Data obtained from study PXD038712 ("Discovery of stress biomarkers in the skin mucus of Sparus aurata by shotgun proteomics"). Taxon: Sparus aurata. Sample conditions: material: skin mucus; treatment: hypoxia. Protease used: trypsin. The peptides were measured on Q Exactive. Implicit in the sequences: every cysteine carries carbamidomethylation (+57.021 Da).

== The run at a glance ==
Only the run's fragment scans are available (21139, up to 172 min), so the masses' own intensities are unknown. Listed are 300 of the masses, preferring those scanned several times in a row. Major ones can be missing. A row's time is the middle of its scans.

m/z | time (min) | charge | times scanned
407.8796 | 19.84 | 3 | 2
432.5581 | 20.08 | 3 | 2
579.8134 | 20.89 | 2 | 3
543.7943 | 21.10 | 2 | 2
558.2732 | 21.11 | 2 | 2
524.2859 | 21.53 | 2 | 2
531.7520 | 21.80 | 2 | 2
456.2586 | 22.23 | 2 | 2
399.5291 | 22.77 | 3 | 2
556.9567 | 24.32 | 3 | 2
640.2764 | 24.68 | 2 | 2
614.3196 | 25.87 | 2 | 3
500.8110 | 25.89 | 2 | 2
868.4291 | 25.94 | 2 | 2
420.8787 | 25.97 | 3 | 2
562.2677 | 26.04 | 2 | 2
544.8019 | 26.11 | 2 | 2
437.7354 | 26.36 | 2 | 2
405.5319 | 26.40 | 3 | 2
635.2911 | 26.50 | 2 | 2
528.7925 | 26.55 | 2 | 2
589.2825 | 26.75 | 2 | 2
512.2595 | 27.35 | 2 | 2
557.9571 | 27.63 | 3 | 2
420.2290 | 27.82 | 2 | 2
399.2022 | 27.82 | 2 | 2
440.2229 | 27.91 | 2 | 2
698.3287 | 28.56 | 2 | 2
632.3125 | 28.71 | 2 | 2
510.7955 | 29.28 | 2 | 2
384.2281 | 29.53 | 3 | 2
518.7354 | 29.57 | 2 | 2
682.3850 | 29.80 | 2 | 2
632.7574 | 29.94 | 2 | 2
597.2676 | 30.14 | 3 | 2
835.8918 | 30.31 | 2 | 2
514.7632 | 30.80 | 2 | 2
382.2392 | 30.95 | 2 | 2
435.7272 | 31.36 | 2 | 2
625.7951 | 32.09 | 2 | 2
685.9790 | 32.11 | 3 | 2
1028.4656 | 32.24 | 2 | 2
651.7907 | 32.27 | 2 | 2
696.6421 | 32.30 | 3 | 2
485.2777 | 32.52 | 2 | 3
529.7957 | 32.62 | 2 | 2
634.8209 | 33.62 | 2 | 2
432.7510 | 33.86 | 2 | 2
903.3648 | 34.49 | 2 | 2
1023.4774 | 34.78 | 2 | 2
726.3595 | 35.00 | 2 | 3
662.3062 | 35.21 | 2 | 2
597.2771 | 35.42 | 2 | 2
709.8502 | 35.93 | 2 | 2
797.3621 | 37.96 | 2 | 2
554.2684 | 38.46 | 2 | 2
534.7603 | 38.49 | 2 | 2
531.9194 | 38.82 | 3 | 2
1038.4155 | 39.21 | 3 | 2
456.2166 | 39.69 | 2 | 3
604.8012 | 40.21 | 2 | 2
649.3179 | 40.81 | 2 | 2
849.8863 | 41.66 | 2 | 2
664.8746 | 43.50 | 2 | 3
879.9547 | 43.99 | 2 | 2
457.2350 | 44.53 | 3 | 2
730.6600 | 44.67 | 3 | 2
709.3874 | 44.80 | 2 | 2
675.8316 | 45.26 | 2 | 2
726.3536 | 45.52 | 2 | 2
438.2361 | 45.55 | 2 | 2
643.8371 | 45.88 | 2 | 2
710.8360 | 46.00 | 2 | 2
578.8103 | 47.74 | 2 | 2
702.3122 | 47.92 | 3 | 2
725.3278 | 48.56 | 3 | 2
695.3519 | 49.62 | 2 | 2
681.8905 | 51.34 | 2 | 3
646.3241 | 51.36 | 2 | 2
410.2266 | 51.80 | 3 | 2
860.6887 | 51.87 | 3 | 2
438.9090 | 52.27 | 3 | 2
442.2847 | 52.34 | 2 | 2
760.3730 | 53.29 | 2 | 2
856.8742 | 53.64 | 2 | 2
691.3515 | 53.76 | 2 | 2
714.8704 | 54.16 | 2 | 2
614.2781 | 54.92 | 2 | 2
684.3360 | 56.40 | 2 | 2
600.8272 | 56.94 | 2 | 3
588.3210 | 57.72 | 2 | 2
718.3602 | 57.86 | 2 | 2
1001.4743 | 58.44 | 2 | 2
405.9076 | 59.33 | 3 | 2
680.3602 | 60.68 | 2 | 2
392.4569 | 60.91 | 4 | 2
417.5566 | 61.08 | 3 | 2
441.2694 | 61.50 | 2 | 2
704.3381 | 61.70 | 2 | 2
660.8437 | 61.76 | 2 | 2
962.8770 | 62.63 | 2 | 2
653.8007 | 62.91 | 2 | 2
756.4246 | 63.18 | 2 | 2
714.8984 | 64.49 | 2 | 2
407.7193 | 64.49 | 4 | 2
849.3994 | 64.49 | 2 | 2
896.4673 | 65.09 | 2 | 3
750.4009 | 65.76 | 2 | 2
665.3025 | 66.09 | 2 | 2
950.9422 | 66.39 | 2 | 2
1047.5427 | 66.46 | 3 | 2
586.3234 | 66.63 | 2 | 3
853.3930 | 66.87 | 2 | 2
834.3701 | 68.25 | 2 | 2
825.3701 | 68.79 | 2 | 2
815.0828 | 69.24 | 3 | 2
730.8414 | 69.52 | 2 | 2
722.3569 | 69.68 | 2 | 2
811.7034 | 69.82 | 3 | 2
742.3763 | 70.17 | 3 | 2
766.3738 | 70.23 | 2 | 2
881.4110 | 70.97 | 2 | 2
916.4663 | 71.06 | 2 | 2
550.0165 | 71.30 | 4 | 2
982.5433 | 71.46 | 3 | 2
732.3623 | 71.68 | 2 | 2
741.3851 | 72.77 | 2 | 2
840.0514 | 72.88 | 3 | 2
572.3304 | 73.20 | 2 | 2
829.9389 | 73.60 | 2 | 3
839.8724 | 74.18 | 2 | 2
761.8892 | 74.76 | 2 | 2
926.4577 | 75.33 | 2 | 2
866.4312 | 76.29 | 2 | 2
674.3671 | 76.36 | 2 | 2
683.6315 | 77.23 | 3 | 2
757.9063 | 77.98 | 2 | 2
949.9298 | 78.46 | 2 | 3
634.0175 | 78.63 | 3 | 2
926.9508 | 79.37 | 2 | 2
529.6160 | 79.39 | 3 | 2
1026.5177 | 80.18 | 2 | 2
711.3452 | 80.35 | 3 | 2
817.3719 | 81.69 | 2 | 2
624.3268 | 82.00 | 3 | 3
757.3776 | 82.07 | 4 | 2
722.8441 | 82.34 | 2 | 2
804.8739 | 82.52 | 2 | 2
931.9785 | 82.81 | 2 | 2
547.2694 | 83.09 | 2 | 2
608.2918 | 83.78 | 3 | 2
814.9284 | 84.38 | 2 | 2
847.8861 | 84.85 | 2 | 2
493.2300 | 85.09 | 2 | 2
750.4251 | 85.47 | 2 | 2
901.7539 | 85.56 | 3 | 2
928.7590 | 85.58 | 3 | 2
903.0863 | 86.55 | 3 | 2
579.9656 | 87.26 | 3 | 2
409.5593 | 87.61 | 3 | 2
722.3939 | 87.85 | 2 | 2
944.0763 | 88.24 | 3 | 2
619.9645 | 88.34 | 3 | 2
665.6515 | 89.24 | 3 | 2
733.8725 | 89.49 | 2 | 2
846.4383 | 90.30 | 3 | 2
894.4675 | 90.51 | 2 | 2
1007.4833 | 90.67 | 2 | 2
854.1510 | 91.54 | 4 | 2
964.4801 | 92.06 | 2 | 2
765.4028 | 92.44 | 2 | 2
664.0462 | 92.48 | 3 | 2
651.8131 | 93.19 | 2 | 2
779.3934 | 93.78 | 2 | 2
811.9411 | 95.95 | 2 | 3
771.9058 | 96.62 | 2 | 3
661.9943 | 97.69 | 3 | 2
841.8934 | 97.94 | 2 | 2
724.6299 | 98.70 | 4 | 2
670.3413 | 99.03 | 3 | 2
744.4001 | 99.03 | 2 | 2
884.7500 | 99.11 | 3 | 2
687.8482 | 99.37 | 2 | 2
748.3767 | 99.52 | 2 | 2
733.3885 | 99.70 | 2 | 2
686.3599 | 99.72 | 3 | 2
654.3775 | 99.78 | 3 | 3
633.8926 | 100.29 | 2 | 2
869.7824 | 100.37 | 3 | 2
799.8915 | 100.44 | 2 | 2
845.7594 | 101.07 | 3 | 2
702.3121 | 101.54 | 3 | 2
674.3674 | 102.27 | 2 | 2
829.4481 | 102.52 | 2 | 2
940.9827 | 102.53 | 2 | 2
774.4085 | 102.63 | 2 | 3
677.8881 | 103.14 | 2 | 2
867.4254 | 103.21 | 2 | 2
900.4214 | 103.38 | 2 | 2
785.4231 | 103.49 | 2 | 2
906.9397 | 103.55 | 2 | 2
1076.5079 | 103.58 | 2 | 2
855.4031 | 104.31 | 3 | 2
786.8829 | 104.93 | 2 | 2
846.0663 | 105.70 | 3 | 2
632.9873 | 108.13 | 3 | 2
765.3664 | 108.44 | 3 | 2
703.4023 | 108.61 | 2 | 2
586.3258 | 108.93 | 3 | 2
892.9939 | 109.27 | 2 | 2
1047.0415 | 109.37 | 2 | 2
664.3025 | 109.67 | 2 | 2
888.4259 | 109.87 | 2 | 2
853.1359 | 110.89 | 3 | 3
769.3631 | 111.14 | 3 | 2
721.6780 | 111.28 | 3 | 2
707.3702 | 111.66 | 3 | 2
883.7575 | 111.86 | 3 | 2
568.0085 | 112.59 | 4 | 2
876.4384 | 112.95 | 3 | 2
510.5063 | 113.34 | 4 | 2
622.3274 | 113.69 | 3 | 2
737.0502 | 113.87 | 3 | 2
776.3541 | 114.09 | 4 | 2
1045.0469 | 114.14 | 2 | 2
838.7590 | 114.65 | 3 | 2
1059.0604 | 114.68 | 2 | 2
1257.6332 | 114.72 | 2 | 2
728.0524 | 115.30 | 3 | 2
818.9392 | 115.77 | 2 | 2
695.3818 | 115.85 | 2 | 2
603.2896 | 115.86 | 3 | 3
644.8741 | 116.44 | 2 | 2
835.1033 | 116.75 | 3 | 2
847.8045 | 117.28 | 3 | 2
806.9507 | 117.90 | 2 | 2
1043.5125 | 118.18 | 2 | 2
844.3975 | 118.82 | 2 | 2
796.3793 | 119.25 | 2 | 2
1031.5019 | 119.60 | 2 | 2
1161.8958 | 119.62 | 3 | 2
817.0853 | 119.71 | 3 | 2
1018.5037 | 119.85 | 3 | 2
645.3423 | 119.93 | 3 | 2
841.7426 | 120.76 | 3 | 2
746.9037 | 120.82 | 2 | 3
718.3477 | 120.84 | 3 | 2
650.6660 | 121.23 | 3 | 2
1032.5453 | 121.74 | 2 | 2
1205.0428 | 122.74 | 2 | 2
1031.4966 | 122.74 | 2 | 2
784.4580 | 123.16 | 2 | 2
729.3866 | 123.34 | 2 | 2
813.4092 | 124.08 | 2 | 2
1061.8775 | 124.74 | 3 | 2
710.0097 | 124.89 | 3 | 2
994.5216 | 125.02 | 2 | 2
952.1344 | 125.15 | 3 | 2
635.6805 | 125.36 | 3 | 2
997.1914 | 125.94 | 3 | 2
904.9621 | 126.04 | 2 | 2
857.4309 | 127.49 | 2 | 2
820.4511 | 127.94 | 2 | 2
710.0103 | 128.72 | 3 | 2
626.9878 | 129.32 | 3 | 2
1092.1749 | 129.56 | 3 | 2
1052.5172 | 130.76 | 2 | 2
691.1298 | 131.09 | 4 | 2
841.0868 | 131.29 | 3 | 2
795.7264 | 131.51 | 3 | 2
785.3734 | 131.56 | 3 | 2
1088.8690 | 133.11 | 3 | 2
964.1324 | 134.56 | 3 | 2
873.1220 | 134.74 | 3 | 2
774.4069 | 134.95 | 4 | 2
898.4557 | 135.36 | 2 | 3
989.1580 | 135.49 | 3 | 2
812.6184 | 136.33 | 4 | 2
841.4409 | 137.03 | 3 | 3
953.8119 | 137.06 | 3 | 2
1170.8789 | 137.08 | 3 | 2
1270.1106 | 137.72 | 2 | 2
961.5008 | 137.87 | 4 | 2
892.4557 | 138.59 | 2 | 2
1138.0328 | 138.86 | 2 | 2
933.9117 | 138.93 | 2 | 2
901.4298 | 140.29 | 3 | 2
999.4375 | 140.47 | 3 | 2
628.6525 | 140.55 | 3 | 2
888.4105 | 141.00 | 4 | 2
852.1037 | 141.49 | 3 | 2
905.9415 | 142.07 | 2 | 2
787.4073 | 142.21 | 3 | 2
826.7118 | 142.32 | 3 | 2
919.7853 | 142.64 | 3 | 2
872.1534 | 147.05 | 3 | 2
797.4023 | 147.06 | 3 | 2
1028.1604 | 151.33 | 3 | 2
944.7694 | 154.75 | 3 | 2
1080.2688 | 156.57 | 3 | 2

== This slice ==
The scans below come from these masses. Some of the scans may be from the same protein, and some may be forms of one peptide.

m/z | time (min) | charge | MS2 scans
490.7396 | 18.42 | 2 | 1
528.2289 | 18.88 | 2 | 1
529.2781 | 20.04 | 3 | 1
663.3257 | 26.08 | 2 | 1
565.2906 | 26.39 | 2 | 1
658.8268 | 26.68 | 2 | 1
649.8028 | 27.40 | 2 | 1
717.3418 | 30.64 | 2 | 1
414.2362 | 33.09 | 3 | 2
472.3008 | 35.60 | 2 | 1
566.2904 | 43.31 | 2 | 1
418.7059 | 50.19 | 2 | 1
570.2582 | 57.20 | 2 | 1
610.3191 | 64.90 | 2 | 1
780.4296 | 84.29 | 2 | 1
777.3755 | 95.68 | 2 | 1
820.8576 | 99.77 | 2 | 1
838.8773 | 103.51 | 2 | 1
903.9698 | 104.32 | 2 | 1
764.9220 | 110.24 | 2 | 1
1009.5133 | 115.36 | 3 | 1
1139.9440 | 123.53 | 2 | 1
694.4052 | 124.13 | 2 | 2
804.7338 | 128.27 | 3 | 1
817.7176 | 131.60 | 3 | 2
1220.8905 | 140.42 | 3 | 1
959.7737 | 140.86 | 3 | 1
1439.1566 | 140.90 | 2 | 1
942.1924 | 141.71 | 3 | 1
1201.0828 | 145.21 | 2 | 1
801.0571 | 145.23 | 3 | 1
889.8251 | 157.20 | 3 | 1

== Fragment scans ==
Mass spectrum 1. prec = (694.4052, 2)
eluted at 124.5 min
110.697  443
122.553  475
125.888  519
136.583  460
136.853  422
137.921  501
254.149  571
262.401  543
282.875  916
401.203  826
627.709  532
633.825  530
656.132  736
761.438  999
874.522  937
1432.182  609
Proposed peptide: GTIEILSDVSLIK
Match confidence: probable, 90%
From: 60S acidic ribosomal protein P0 (RPLP0, A0A671TJZ8)
Interpreted peaks: 761.438 is y_7 | 874.522 is y_8 +L | 401.203 is b_4 | 254.149 is b_3-H2O

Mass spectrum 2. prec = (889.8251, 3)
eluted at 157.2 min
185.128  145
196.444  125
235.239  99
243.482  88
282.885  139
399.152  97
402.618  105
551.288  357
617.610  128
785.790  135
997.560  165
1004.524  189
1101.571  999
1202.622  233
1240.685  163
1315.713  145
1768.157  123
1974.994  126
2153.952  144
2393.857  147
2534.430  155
Proposed peptide: ALAGDLETLLLELLTPPLQYEAQR
Match confidence: probable, 90%
From: Annexin (anxa14, A0A671VSA4)
Interpreted peaks: 1004.524 is y_8 | 1101.571 is y_9 +P | 551.288 is y_9(2+) | 1202.622 is y_10 +T | 1315.713 is y_11 +L | 185.128 is b_2 +AL | 997.560 is b_10

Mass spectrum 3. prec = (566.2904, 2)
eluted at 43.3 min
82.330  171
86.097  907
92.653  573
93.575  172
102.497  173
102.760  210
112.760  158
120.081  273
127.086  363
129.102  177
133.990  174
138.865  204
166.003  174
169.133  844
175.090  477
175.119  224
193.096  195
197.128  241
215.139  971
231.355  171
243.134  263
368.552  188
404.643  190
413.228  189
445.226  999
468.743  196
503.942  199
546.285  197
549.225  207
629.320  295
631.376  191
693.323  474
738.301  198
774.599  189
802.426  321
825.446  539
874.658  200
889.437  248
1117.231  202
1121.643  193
Proposed peptide: LEPVM(ox)EELR
Match confidence: probable, 95%
From: Apolipoprotein A-I (apoa1, O42175)
Interpreted peaks: 175.119 is y_1 +R | 546.285 is y_4 +EEL | 693.323 is y_5 +M(ox) | 889.437 is y_7 +PV | 445.226 is y_7(2+) | 243.134 is b_2 +LE | 629.320 is y_5-CH4SO | 825.446 is y_7-CH4SO | 413.228 is y_7-CH4SO(2+) | 215.139 is a_2 | 86.097 is imm L/I

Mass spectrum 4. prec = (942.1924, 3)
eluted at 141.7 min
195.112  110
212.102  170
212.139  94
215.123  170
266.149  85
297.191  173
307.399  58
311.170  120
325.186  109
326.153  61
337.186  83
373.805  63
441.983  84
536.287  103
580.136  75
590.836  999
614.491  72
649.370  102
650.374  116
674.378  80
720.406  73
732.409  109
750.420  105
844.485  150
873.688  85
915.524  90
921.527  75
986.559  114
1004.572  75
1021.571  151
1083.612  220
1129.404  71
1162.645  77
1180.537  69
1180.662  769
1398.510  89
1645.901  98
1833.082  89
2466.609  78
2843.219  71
Proposed peptide: AVTPPMPLLTPTTPGGLPPAAAVAAAAATAK
Match confidence: possible, 60%
Could also be: another sequence or form (possible, 40%)
From: Poly-U binding splicing factor b (PUF60, A0A671XYB3), if the peptide is right
Interpreted peaks: 674.378 is y_8 | 844.485 is y_10 +AV | 915.524 is y_11 +A | 986.559 is y_12 +A | 1083.612 is y_13 +P | 1180.662 is y_14 +P | 590.836 is y_14(2+) | 1021.571 is b_10 | 1162.645 is y_14-H2O | 195.112 is internal PP | 212.102 is internal PGG | 266.149 is internal PPA | 311.170 is internal PAAA | 325.186 is internal PGGL | 326.153 is internal PPM | 337.186 is internal PPAA | 536.287 is internal PPMPL | 649.370 is internal PPMPLL

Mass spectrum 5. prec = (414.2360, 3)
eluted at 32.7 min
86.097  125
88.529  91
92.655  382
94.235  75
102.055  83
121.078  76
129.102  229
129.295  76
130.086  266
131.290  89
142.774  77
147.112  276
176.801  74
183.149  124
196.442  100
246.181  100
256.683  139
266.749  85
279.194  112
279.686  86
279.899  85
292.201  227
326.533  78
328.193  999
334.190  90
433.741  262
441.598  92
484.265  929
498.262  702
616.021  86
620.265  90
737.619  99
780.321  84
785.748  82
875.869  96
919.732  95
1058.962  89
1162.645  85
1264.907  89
Proposed peptide: no peptide assigned

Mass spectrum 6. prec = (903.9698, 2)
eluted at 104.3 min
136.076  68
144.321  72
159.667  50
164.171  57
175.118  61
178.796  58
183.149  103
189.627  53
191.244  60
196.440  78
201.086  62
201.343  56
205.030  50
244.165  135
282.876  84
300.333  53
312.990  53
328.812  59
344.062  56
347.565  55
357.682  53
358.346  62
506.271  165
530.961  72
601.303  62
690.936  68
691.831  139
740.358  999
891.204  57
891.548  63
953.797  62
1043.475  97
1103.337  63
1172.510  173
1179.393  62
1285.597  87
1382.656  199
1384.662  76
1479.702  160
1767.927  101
Proposed peptide: LTLPPLEGTSYEPAYR
Match confidence: probable, 90%
From: Sushi domain-containing protein (A0A671VW49)
Interpreted peaks: 175.118 is y_1 +R | 506.271 is y_4 +PAY | 1043.475 is y_9 | 1172.510 is y_10 +E | 1285.597 is y_11 +L | 1382.656 is y_12 +P | 691.831 is y_12(2+) | 1479.702 is y_13 +P | 740.358 is y_13(2+) | 136.076 is imm Y

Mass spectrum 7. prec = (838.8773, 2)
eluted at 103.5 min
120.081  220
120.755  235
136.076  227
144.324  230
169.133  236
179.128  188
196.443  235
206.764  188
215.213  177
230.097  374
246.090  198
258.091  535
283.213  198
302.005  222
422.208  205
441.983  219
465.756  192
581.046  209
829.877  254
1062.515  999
Proposed peptide: EDPCLPDDSLLSMGK
Match confidence: possible, 60%
Could also be: another sequence or form (possible, 40%)
From: Tripartite motif containing 35-28 (trim35-28, A0A671WH86), if the peptide is right
Interpreted peaks: 422.208 is y_4 | 1062.515 is y_10 | 829.877 is parent-H2O(2+)

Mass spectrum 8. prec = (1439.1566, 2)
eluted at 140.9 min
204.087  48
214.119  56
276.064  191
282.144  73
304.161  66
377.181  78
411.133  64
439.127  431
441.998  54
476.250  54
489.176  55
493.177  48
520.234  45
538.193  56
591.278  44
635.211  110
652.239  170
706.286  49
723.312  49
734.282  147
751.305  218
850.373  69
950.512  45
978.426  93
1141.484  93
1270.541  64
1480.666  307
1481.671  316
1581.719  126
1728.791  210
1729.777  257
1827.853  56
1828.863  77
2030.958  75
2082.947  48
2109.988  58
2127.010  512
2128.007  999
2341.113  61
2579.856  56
Proposed peptide: CDYVNVPTTVFTPLEYGACGLSEER
Match confidence: confident, 99%
From: thioredoxin-disulfide reductase (NADPH) (TXNRD3, A0A671UZH0)
Interpreted peaks: 304.161 is y_2 +ER | 520.234 is y_4 +SE | 850.373 is y_7 +CGL | 978.426 is y_9 +GA | 1141.484 is y_10 +Y | 1270.541 is y_11 +E | 1480.666 is y_13 +PL | 1581.719 is y_14 +T | 1728.791 is y_15 +F | 1827.853 is y_16 +V | 2127.010 is y_19 +PTT | 276.064 is b_2 +CD | 439.127 is b_3 +Y | 538.193 is b_4 +V | 652.239 is b_5 +N | 751.305 is b_6 +V | 2109.988 is y_19-NH3 | 635.211 is b_5-NH3 | 734.282 is b_6-NH3 | 411.133 is a_3 | 723.312 is a_6 | 214.119 is internal VN | 377.181 is internal YVN | 476.250 is internal YVNV | 1481.671 is y_13 M+1 | 1828.863 is y_16 M+1 | 2128.007 is y_19 M+1

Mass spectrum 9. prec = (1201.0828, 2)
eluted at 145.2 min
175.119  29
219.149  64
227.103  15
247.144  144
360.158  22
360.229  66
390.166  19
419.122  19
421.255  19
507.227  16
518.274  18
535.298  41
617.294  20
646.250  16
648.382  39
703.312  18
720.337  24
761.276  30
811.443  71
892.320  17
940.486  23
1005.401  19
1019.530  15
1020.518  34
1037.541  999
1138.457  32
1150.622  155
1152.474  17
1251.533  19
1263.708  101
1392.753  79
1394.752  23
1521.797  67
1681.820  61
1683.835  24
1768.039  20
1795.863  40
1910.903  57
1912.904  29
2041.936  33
Proposed peptide: VFIMDNCEELIPEYLNFVR
Match confidence: confident, 99%
From: Heat shock protein 90, alpha (cytosolic), class B member 1 (HSP90AB1, A0A671UEE4)
Interpreted peaks: 175.119 is y_1 +R | 421.255 is y_3 +FV | 535.298 is y_4 +N | 648.382 is y_5 +L | 811.443 is y_6 +Y | 940.486 is y_7 +E | 1037.541 is y_8 +P | 1150.622 is y_9 +I | 1263.708 is y_10 +L | 1392.753 is y_11 +E | 1521.797 is y_12 +E | 1681.820 is y_13 +C | 1795.863 is y_14 +N | 1910.903 is y_15 +D | 2041.936 is y_16 +M | 247.144 is b_2 +VF | 360.229 is b_3 +I | 720.337 is b_6 +MDN | 1138.457 is b_9 +CEE | 1251.533 is b_10 +L | 518.274 is y_4-NH3 | 1019.530 is y_8-H2O | 1020.518 is y_8-NH3 | 703.312 is b_6-NH3 | 219.149 is a_2 | 227.103 is internal PE | 360.158 is internal IMD | 390.166 is internal PEY | 419.122 is internal CEE | 507.227 is internal FIMD | 617.294 is internal PEYLN

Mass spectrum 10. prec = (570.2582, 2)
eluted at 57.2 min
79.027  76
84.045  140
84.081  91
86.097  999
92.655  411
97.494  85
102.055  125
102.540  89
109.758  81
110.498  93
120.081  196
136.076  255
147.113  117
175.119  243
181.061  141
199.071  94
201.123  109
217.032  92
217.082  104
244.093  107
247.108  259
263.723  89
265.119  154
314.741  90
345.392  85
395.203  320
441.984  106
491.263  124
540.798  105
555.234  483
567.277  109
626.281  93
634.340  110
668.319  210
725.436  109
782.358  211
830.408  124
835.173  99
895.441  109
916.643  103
Proposed peptide: EDLNLCGYR
Match confidence: probable, 90%
From: Twinfilin-1 (TWF1, A0A671YCK4)
Interpreted peaks: 175.119 is y_1 +R | 395.203 is y_3 +GY | 555.234 is y_4 +C | 668.319 is y_5 +L | 782.358 is y_6 +N | 895.441 is y_7 +L | 567.277 is b_5-H2O | 102.055 is a_1 | 217.082 is a_2 | 84.045 is imm E-H2O | 86.097 is imm L/I | 136.076 is imm Y

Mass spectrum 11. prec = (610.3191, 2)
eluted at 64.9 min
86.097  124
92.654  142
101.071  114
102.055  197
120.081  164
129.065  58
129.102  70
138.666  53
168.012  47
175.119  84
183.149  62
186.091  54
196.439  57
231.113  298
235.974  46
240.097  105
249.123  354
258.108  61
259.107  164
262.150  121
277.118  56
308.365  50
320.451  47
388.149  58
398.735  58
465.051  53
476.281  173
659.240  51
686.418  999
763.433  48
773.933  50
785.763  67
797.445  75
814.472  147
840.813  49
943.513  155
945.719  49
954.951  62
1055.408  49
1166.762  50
Proposed peptide: EFEQPLTISR
Match confidence: confident, 99%
From: PDZ and LIM domain 1 (elfin) (PDLIM1, A0A671XU00)
Interpreted peaks: 175.119 is y_1 +R | 262.150 is y_2 +S | 476.281 is y_4 +TI | 686.418 is y_6 +PL | 814.472 is y_7 +Q | 943.513 is y_8 +E | 277.118 is b_2 +EF | 797.445 is y_7-NH3 | 398.735 is y_7-H2O(2+) | 259.107 is b_2-H2O | 388.149 is b_3-H2O | 102.055 is a_1 | 249.123 is a_2 | 240.097 is internal EQ-H2O | 258.108 is internal EQ | 86.097 is imm L/I | 101.071 is imm Q | 120.081 is imm F

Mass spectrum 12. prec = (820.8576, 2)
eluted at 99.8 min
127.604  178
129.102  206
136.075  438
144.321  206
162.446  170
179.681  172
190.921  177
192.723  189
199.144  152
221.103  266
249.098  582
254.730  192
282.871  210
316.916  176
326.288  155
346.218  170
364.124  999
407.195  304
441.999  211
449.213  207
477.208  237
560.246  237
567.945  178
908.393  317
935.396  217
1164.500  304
Proposed peptide: (pyro)-QHDLTQMAYYMEK
Match confidence: confident, 99%
From: Epithelial cell adhesion molecule (EPCAM, A0A671V6T6)
Interpreted peaks: 407.195 is y_3 +MEK | 935.396 is y_7 | 1164.500 is y_9 +TQ | 249.098 is b_2 +(pyro)-QH | 364.124 is b_3 +D | 477.208 is b_4 +L | 908.393 is b_8 | 129.102 is y_1-H2O | 560.246 is b_5-H2O | 221.103 is a_2 | 449.213 is a_4 | 136.075 is imm Y

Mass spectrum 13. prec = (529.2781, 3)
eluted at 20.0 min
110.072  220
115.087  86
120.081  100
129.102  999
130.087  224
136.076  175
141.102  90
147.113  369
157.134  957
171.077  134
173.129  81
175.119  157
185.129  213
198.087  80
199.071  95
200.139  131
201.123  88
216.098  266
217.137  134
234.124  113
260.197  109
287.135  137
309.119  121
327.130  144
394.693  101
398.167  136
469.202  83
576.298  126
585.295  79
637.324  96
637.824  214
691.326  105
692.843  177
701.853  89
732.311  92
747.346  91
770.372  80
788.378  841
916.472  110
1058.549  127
Proposed peptide: ALQSQAAKPDDSNLK
Match confidence: confident, 99%
From: Hook microtubule-tethering protein 1 (HOOK1, A0A671VY13)
Interpreted peaks: 147.113 is y_1 +K | 260.197 is y_2 +L | 576.298 is y_5 +DSN | 691.326 is y_6 +D | 788.378 is y_7 +P | 394.693 is y_7(2+) | 916.472 is y_8 +K | 1058.549 is y_10 +AA | 637.324 is y_12(2+) +SQ | 185.129 is b_2 +AL | 129.102 is y_1-H2O | 130.087 is y_1-NH3 | 770.372 is y_7-H2O | 585.295 is y_11-NH3(2+) | 692.843 is y_13-NH3(2+) | 157.134 is a_2 | 198.087 is internal QS-H2O | 200.139 is internal AK | 216.098 is internal QS | 287.135 is internal SQA

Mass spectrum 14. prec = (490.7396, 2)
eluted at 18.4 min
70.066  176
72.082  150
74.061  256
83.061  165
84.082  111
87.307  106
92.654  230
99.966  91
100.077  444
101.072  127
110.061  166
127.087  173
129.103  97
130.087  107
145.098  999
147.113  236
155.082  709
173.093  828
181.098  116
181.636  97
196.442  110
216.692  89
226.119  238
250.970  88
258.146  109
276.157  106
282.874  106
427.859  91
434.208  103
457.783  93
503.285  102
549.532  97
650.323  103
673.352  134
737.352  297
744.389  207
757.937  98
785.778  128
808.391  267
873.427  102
Proposed peptide: ATASM(ox)NLEK
Match confidence: confident, 99%
From: Envoplakin-like (LOC115575925, A0A671TZM8)
Interpreted peaks: 147.113 is y_1 +K | 276.157 is y_2 +E | 503.285 is y_4 +NL | 650.323 is y_5 +M(ox) | 737.352 is y_6 +S | 808.391 is y_7 +A | 173.093 is b_2 +AT | 129.103 is y_1-H2O | 130.087 is y_1-NH3 | 258.146 is y_2-H2O | 673.352 is y_6-CH4SO | 744.389 is y_7-CH4SO | 155.082 is b_2-H2O | 226.119 is b_3-H2O | 145.098 is a_2 | 74.061 is imm T | 84.082 is imm K-NH3

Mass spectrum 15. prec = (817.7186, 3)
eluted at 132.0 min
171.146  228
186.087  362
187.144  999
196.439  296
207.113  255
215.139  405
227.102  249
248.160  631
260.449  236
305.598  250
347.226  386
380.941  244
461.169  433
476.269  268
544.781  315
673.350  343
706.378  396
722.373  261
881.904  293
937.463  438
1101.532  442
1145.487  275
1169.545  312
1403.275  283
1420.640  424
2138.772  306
Proposed peptide: TLQGSVSPMTDSFYNTVM(ox)EVTK
Match confidence: probable, 90%
From: Apolipoprotein A-I (apoa1, O42175)
Interpreted peaks: 248.160 is y_2 +TK | 347.226 is y_3 +V | 476.269 is y_4 +E | 722.373 is y_6 +VM(ox) | 937.463 is y_8 +NT | 215.139 is b_2 +TL | 673.350 is b_7 | 187.144 is a_2

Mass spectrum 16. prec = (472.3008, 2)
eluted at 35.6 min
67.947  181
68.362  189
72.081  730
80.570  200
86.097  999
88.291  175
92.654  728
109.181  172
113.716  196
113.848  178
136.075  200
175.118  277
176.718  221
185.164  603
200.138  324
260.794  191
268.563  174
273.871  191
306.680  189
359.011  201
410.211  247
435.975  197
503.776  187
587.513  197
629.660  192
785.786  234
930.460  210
Proposed peptide: unknown

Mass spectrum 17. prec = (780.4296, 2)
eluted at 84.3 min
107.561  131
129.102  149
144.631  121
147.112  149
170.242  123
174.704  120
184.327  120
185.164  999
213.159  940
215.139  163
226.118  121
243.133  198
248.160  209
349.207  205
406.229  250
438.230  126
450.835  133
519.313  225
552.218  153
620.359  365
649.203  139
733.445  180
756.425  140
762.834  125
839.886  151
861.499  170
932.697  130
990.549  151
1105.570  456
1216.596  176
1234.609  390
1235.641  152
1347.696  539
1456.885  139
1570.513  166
Proposed peptide: IVIEDEQLTLGTTK
Match confidence: confident, 99%
From: Twinfilin-1 (TWF1, A0A671YCK4)
Interpreted peaks: 147.112 is y_1 +K | 248.160 is y_2 +T | 349.207 is y_3 +T | 406.229 is y_4 +G | 519.313 is y_5 +L | 620.359 is y_6 +T | 733.445 is y_7 +L | 861.499 is y_8 +Q | 990.549 is y_9 +E | 1105.570 is y_10 +D | 1234.609 is y_11 +E | 1347.696 is y_12 +I | 213.159 is b_2 +IV | 129.102 is y_1-H2O | 1216.596 is y_11-H2O | 185.164 is a_2 | 215.139 is internal LT | 243.133 is internal IE

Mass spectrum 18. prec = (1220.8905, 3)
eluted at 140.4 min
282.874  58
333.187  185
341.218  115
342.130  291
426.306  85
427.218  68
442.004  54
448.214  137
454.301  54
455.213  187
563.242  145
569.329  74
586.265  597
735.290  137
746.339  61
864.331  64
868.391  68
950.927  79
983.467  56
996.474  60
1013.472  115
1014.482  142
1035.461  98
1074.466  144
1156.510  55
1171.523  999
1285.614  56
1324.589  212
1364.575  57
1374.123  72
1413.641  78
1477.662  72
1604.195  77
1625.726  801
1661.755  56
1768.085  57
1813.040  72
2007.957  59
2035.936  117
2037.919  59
Proposed peptide: LGLGIDDDDVPVEEATSTSVPDEIPPLEGDDDASR and a sodium ion in place of a proton (+21.982 Da), position not fixed by the fragments
Match confidence: possible, 40%
Could also be: another sequence or form (possible, 60%)
From: Heat shock protein 90, alpha (cytosolic), class B member 1 (HSP90AB1, A0A671UEE4), if the peptide is right
Interpreted peaks: 333.187 is y_3 +ASR | 448.214 is y_4 +D | 563.242 is y_5 +D | 735.290 is y_7 +GD | 864.331 is y_8 +E | 1074.466 is y_10 +PL | 1171.523 is y_11 +P | 586.265 is y_11(2+) | 1413.641 is y_13 +EI | 1625.726 is y_15 +PD | 1324.589 is y_25(2+) | 1374.123 is y_26(2+) +V | 1604.195 is y_30(2+) | 341.218 is b_4 | 454.301 is b_5 +I | 569.329 is b_6 +D | 1013.472 is b_10 | 1661.755 is b_16 | 2035.936 is b_20 | 426.306 is a_5 | 342.130 is internal PDE | 455.213 is internal PDEI | 1014.482 is b_10 M+1

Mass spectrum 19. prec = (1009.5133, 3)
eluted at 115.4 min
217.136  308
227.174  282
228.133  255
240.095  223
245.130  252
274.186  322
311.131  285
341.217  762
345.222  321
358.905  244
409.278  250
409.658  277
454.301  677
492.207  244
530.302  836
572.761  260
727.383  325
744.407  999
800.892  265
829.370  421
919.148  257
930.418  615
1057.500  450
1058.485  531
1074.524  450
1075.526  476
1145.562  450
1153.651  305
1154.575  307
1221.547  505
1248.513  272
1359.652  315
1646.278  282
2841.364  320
Proposed peptide: LLNLLSQAQTASGPMVEQASQDGR(cit)GQAVR
Match confidence: possible, 40%
Could also be: another sequence or form (possible, 60%)
From: Apolipoprotein A-II (apoa2, A0A671WM58), if the peptide is right
Interpreted peaks: 274.186 is y_2 +VR | 345.222 is y_3 +A | 530.302 is y_5 +GQ | 744.407 is y_7 +GR(cit) | 1074.524 is y_10 +SQD | 1145.562 is y_11 +A | 227.174 is b_2 +LL | 341.217 is b_3 +N | 454.301 is b_4 +L | 1153.651 is b_11 | 727.383 is y_7-NH3 | 1057.500 is y_10-NH3 | 228.133 is internal LN | 1075.526 is y_10 M+1

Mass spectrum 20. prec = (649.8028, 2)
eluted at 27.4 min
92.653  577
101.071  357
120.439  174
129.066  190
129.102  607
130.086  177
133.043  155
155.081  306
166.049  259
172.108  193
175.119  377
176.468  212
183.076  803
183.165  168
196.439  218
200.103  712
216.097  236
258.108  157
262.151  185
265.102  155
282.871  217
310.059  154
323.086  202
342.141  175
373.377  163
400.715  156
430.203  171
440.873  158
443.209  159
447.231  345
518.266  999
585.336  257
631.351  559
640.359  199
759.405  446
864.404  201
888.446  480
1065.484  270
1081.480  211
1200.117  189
Proposed peptide: unassigned

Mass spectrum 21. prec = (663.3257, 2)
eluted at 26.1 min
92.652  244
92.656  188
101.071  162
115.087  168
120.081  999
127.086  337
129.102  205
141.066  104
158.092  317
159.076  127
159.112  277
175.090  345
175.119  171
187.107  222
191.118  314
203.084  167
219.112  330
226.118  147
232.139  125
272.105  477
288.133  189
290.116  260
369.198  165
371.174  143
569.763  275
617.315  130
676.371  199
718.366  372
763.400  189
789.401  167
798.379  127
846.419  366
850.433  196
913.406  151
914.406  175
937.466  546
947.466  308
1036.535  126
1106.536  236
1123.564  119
Proposed peptide: not identified
Seems to contain ions of: FASATGATTFHGR [z=2] - 175.119 is y_1 | 219.112 is b_2 | 232.139 is y_2 | 369.198 is y_3 | 617.315 is y_5 | 718.366 is y_6 | 789.401 is y_7 | 846.419 is y_8 | 947.466 is y_9

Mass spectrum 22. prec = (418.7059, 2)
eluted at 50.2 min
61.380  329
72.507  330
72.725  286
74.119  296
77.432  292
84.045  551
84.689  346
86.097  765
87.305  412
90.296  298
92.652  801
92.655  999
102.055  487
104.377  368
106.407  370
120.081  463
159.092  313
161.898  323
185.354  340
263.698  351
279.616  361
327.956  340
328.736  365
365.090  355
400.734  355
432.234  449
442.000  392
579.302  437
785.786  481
Proposed peptide: none found

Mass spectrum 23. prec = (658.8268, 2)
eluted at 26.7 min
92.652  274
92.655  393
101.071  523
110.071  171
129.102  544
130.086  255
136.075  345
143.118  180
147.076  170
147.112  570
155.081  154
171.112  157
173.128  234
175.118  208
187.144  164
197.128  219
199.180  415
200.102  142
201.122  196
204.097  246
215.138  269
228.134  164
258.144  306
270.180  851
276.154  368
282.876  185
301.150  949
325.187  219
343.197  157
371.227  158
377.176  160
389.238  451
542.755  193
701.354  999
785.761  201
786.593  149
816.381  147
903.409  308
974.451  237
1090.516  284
Proposed peptide: LTQASDPNLSDR
Match confidence: confident, 99%
From: Armadillo repeat-containing protein 8 (ARMC8, A0A671YD69)
Interpreted peaks: 175.118 is y_1 +R | 377.176 is y_3 +SD | 701.354 is y_6 +PNL | 816.381 is y_7 +D | 903.409 is y_8 +S | 974.451 is y_9 +A | 215.138 is b_2 +LT | 343.197 is b_3 +Q | 542.755 is y_10-H2O(2+) | 197.128 is b_2-H2O | 325.187 is b_3-H2O | 187.144 is a_2 | 301.150 is internal TQA | 101.071 is imm Q

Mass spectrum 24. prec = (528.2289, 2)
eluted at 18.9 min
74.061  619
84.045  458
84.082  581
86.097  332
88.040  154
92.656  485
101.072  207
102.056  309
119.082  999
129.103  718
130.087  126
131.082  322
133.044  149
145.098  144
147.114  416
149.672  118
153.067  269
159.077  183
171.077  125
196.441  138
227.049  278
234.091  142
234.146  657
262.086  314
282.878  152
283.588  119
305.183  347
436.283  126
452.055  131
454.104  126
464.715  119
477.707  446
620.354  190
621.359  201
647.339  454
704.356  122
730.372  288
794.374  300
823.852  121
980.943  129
Proposed peptide: TCM(ox)DNLASK
Match confidence: confident, 99%
From: IQ motif containing GTPase activating protein 1 (IQGAP1, A0A671W1W4)
Interpreted peaks: 147.114 is y_1 +K | 234.146 is y_2 +S | 305.183 is y_3 +A | 647.339 is y_6 +DNL | 794.374 is y_7 +M(ox) | 477.707 is y_8(2+) +C | 262.086 is b_2 +TC | 129.103 is y_1-H2O | 130.087 is y_1-NH3 | 730.372 is y_7-CH4SO | 74.061 is a_1 | 234.091 is a_2 | 84.082 is imm K-NH3 | 86.097 is imm L/I | 88.040 is imm D | 133.044 is imm C(cam)

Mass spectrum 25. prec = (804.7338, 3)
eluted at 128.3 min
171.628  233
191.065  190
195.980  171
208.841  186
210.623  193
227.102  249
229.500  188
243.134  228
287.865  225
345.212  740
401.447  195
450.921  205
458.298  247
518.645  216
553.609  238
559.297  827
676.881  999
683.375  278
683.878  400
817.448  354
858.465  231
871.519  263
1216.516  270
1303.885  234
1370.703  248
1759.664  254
Proposed peptide: IEGEQPEVLEEDNLDLMLPTK
Match confidence: possible, 60%
Could also be: another sequence or form (possible, 40%)
From: Eukaryotic translation initiation factor 2 subunit 2 (EIF2S2, A0A671VTR2), if the peptide is right
Interpreted peaks: 345.212 is y_3 +PTK | 458.298 is y_4 +L | 817.448 is y_7 +DLM | 243.134 is b_2 +IE

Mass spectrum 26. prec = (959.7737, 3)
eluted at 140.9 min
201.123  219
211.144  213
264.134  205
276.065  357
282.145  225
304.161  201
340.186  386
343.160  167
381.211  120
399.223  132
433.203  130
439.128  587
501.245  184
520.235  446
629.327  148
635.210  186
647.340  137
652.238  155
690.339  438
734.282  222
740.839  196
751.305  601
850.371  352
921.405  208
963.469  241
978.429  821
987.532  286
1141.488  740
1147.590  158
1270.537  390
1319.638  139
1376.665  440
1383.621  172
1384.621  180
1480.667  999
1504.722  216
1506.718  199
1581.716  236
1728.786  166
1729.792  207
Same neutral mass as scan 8, in a different charge state and at about the same time. The peaks in common include scan 8's y_4, y_7, y_9, y_10, y_11, y_13, y_14 and y_15.
Proposed peptide: CDYVNVPTTVFTPLEYGACGLSEER
Match confidence: confident, 99%
From: thioredoxin-disulfide reductase (NADPH) (TXNRD3, A0A671UZH0)
Interpreted peaks: 304.161 is y_2 +ER | 433.203 is y_3 +E | 520.235 is y_4 +S | 690.339 is y_6 +GL | 850.371 is y_7 +C | 921.405 is y_8 +A | 978.429 is y_9 +G | 1141.488 is y_10 +Y | 1270.537 is y_11 +E | 1383.621 is y_12 +L | 1480.667 is y_13 +P | 740.839 is y_13(2+) | 1581.716 is y_14 +T | 1728.786 is y_15 +F | 276.065 is b_2 +CD | 439.128 is b_3 +Y | 652.238 is b_5 +VN | 751.305 is b_6 +V | 635.210 is b_5-NH3 | 734.282 is b_6-NH3 | 201.123 is internal TV | 211.144 is internal PL | 340.186 is internal PLE | 399.223 is internal VPTT | 647.340 is internal PTTVFT | 1384.621 is y_12 M+1 | 1729.792 is y_15 M+1

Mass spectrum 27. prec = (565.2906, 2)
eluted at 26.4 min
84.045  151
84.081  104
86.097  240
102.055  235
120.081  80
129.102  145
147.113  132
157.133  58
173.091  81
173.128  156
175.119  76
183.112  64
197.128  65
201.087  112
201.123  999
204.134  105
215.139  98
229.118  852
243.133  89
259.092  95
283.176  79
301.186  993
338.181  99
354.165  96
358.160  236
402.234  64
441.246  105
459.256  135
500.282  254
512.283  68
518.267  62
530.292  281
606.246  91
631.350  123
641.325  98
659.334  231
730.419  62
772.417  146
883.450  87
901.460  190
Proposed peptide: VEELEAGTPGK
Match confidence: confident, 99%
From: thioredoxin-disulfide reductase (NADPH) (TXNRD3, A0A671UZH0)
Interpreted peaks: 147.113 is y_1 +K | 204.134 is y_2 +G | 301.186 is y_3 +P | 402.234 is y_4 +T | 459.256 is y_5 +G | 530.292 is y_6 +A | 659.334 is y_7 +E | 772.417 is y_8 +L | 901.460 is y_9 +E | 229.118 is b_2 +VE | 358.160 is b_3 +E | 129.102 is y_1-H2O | 283.176 is y_3-H2O | 441.246 is y_5-H2O | 512.283 is y_6-H2O | 641.325 is y_7-H2O | 883.450 is y_9-H2O | 201.123 is a_2 | 173.091 is internal EA-CO | 201.087 is internal EA | 215.139 is internal EL-CO | 243.133 is internal EL | 259.092 is internal EE | 84.045 is imm E-H2O | 84.081 is imm K-NH3 | 86.097 is imm L/I | 102.055 is imm E

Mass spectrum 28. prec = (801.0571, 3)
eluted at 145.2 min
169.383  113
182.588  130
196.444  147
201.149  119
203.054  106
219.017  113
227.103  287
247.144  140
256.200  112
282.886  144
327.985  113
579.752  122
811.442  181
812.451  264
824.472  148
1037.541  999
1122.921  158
The same neutral mass as scan 9, at another charge and at about the same time. Recurring here: that scan's b_2, y_6 and y_8.
Proposed peptide: VFIMDNCEELIPEYLNFVR
Match confidence: possible, 60%
Could also be: another sequence or form (possible, 40%)
From: Heat shock protein 90, alpha (cytosolic), class B member 1 (HSP90AB1, A0A671UEE4), if the peptide is right
Interpreted peaks: 811.442 is y_6 | 1037.541 is y_8 +PE | 247.144 is b_2 +VF

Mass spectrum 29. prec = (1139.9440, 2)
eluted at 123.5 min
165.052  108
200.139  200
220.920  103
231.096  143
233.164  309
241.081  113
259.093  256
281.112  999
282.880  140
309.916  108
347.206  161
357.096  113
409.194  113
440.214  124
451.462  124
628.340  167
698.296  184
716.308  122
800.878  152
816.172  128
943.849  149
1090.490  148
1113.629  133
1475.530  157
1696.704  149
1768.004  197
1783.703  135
Proposed peptide: EEAKEESEESDDDMGFGLFD
Match confidence: possible, 60%
Could also be: another sequence or form (possible, 40%)
From: 60S acidic ribosomal protein P0 (RPLP0, A0A671TJZ8), if the peptide is right
Interpreted peaks: 281.112 is y_2 +FD | 259.093 is b_2 +EE | 716.308 is b_6 | 241.081 is b_2-H2O | 440.214 is b_4-H2O | 698.296 is b_6-H2O | 1475.530 is b_13-H2O | 231.096 is a_2 | 200.139 is internal AK

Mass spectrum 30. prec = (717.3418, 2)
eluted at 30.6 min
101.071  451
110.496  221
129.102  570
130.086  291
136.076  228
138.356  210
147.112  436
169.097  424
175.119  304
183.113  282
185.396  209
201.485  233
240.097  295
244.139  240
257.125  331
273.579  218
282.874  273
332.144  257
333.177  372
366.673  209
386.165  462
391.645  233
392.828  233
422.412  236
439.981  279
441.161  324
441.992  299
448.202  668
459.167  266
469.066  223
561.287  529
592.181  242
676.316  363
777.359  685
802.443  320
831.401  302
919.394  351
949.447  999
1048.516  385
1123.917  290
Proposed peptide: EGAQVTATDIN(deam)GEK
Match confidence: confident, 99%
From: Dehydrogenase/reductase SDR family member 6 (BDH2, A0A671WXL2)
Interpreted peaks: 147.112 is y_1 +K | 333.177 is y_3 +GE | 448.202 is y_4 +N(deam) | 561.287 is y_5 +I | 676.316 is y_6 +D | 777.359 is y_7 +T | 949.447 is y_9 +TA | 1048.516 is y_10 +V | 386.165 is b_4 | 129.102 is y_1-H2O | 130.086 is y_1-NH3 | 240.097 is b_3-H2O | 257.125 is internal GAQ | 101.071 is imm Q

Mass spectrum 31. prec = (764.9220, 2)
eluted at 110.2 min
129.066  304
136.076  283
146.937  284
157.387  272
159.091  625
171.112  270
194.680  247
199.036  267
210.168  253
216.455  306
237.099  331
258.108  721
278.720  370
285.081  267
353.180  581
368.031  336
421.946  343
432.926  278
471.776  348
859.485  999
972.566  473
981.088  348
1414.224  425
Proposed peptide: EQLWLANETLIAK
Match confidence: probable, 90%
From: IQ motif containing GTPase activating protein 1 (IQGAP1, A0A671W1W4)
Interpreted peaks: 859.485 is y_8 | 972.566 is y_9 +L | 258.108 is b_2 +EQ | 353.180 is b_3-H2O | 159.091 is imm W

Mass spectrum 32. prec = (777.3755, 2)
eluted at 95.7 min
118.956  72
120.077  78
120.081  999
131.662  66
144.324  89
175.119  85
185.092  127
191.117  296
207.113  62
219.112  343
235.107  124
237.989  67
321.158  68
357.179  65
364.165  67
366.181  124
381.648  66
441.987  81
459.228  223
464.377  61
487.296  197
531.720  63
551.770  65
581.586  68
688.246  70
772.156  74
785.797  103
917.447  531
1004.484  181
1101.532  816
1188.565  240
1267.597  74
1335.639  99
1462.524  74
Proposed peptide: FAFSPSPSMDQALR
Match confidence: confident, 99%
From: Ubiquitin conjugating enzyme E2 N (ube2nb, A0A671UJB4)
Interpreted peaks: 175.119 is y_1 +R | 487.296 is y_4 +QAL | 917.447 is y_8 | 459.228 is y_8(2+) | 1004.484 is y_9 +S | 1101.532 is y_10 +P | 1188.565 is y_11 +S | 1335.639 is y_12 +F | 219.112 is b_2 +FA | 366.181 is b_3 +F | 191.117 is a_2 | 185.092 is internal SP | 207.113 is internal FS-CO | 235.107 is internal FS | 120.081 is imm F

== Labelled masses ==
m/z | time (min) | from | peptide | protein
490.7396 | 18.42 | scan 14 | ATASM(ox)NLEK | Envoplakin-like (A0A671TZM8)
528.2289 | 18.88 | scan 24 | TCM(ox)DNLASK | IQGAP1
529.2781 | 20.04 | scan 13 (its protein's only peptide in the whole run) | ALQSQAAKPDDSNLK | HOOK1 (rests on one peptide)
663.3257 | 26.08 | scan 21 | not assigned | -
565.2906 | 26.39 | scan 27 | VEELEAGTPGK | TXNRD3
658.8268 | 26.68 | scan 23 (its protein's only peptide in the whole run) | LTQASDPNLSDR | ARMC8 (rests on one peptide)
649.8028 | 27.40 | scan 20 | not assigned | -
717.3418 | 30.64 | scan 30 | EGAQVTATDIN(deam)GEK | BDH2
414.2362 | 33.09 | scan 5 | not assigned | -
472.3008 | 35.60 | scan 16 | not assigned | -
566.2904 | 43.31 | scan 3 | LEPVM(ox)EELR | apoa1
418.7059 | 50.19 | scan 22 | not assigned | -
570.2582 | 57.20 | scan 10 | EDLNLCGYR | TWF1
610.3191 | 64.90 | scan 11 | EFEQPLTISR | PDLIM1
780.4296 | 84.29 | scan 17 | IVIEDEQLTLGTTK | TWF1
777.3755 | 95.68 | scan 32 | FAFSPSPSMDQALR | ube2nb
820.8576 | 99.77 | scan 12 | (pyro)-QHDLTQMAYYMEK | EPCAM
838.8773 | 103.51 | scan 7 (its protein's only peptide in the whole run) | EDPCLPDDSLLSMGK (uncertain) | trim35-28, if the peptide is right (rests on one peptide)
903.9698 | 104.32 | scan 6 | LTLPPLEGTSYEPAYR | Sushi domain-containing protein (A0A671VW49)
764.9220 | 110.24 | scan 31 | EQLWLANETLIAK | IQGAP1
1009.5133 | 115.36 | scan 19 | LLNLLSQAQTASGPMVEQASQDGR(cit)GQAVR (only a guess) | apoa2, if the peptide is right
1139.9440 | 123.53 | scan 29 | EEAKEESEESDDDMGFGLFD (uncertain) | RPLP0, if the peptide is right
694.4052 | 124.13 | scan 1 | GTIEILSDVSLIK | RPLP0
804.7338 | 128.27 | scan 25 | IEGEQPEVLEEDNLDLMLPTK (uncertain) | EIF2S2, if the peptide is right
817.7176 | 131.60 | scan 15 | TLQGSVSPMTDSFYNTVM(ox)EVTK | apoa1
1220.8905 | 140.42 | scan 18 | LGLGIDDDDVPVEEATSTSVPDEIPPLEGDDDASR with a sodium ion in place of a proton (+21.982 Da) (unlocalised) (only a guess) | HSP90AB1, if the peptide is right
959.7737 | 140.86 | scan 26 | CDYVNVPTTVFTPLEYGACGLSEER | TXNRD3
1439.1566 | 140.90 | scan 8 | CDYVNVPTTVFTPLEYGACGLSEER | TXNRD3
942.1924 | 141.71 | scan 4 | AVTPPMPLLTPTTPGGLPPAAAVAAAAATAK (uncertain) | PUF60, if the peptide is right
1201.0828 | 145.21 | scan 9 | VFIMDNCEELIPEYLNFVR | HSP90AB1
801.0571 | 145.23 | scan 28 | VFIMDNCEELIPEYLNFVR (uncertain) | HSP90AB1, if the peptide is right
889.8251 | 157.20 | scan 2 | ALAGDLETLLLELLTPPLQYEAQR | anxa14

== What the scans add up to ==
- Scans 3 and 15: 2 peptides of Apolipoprotein A-I (apoa1, O42175). These scans cover residues 79-100 and 161-169 of its 260 residues.
- Scans 8, 26 and 27: 2 peptides of thioredoxin-disulfide reductase (NADPH) (TXNRD3, A0A671UZH0). These scans cover residues 372-382 and 481-505 of its 608 residues.
- Scans 10 and 17: 2 peptides of Twinfilin-1 (TWF1, A0A671YCK4). These scans cover residues 31-44 and 128-136 of its 350 residues.
- Scans 24 and 31: 2 peptides of IQ motif containing GTPase activating protein 1 (IQGAP1, A0A671W1W4). These scans cover residues 736-748 and 1529-1537 of its 1653 residues.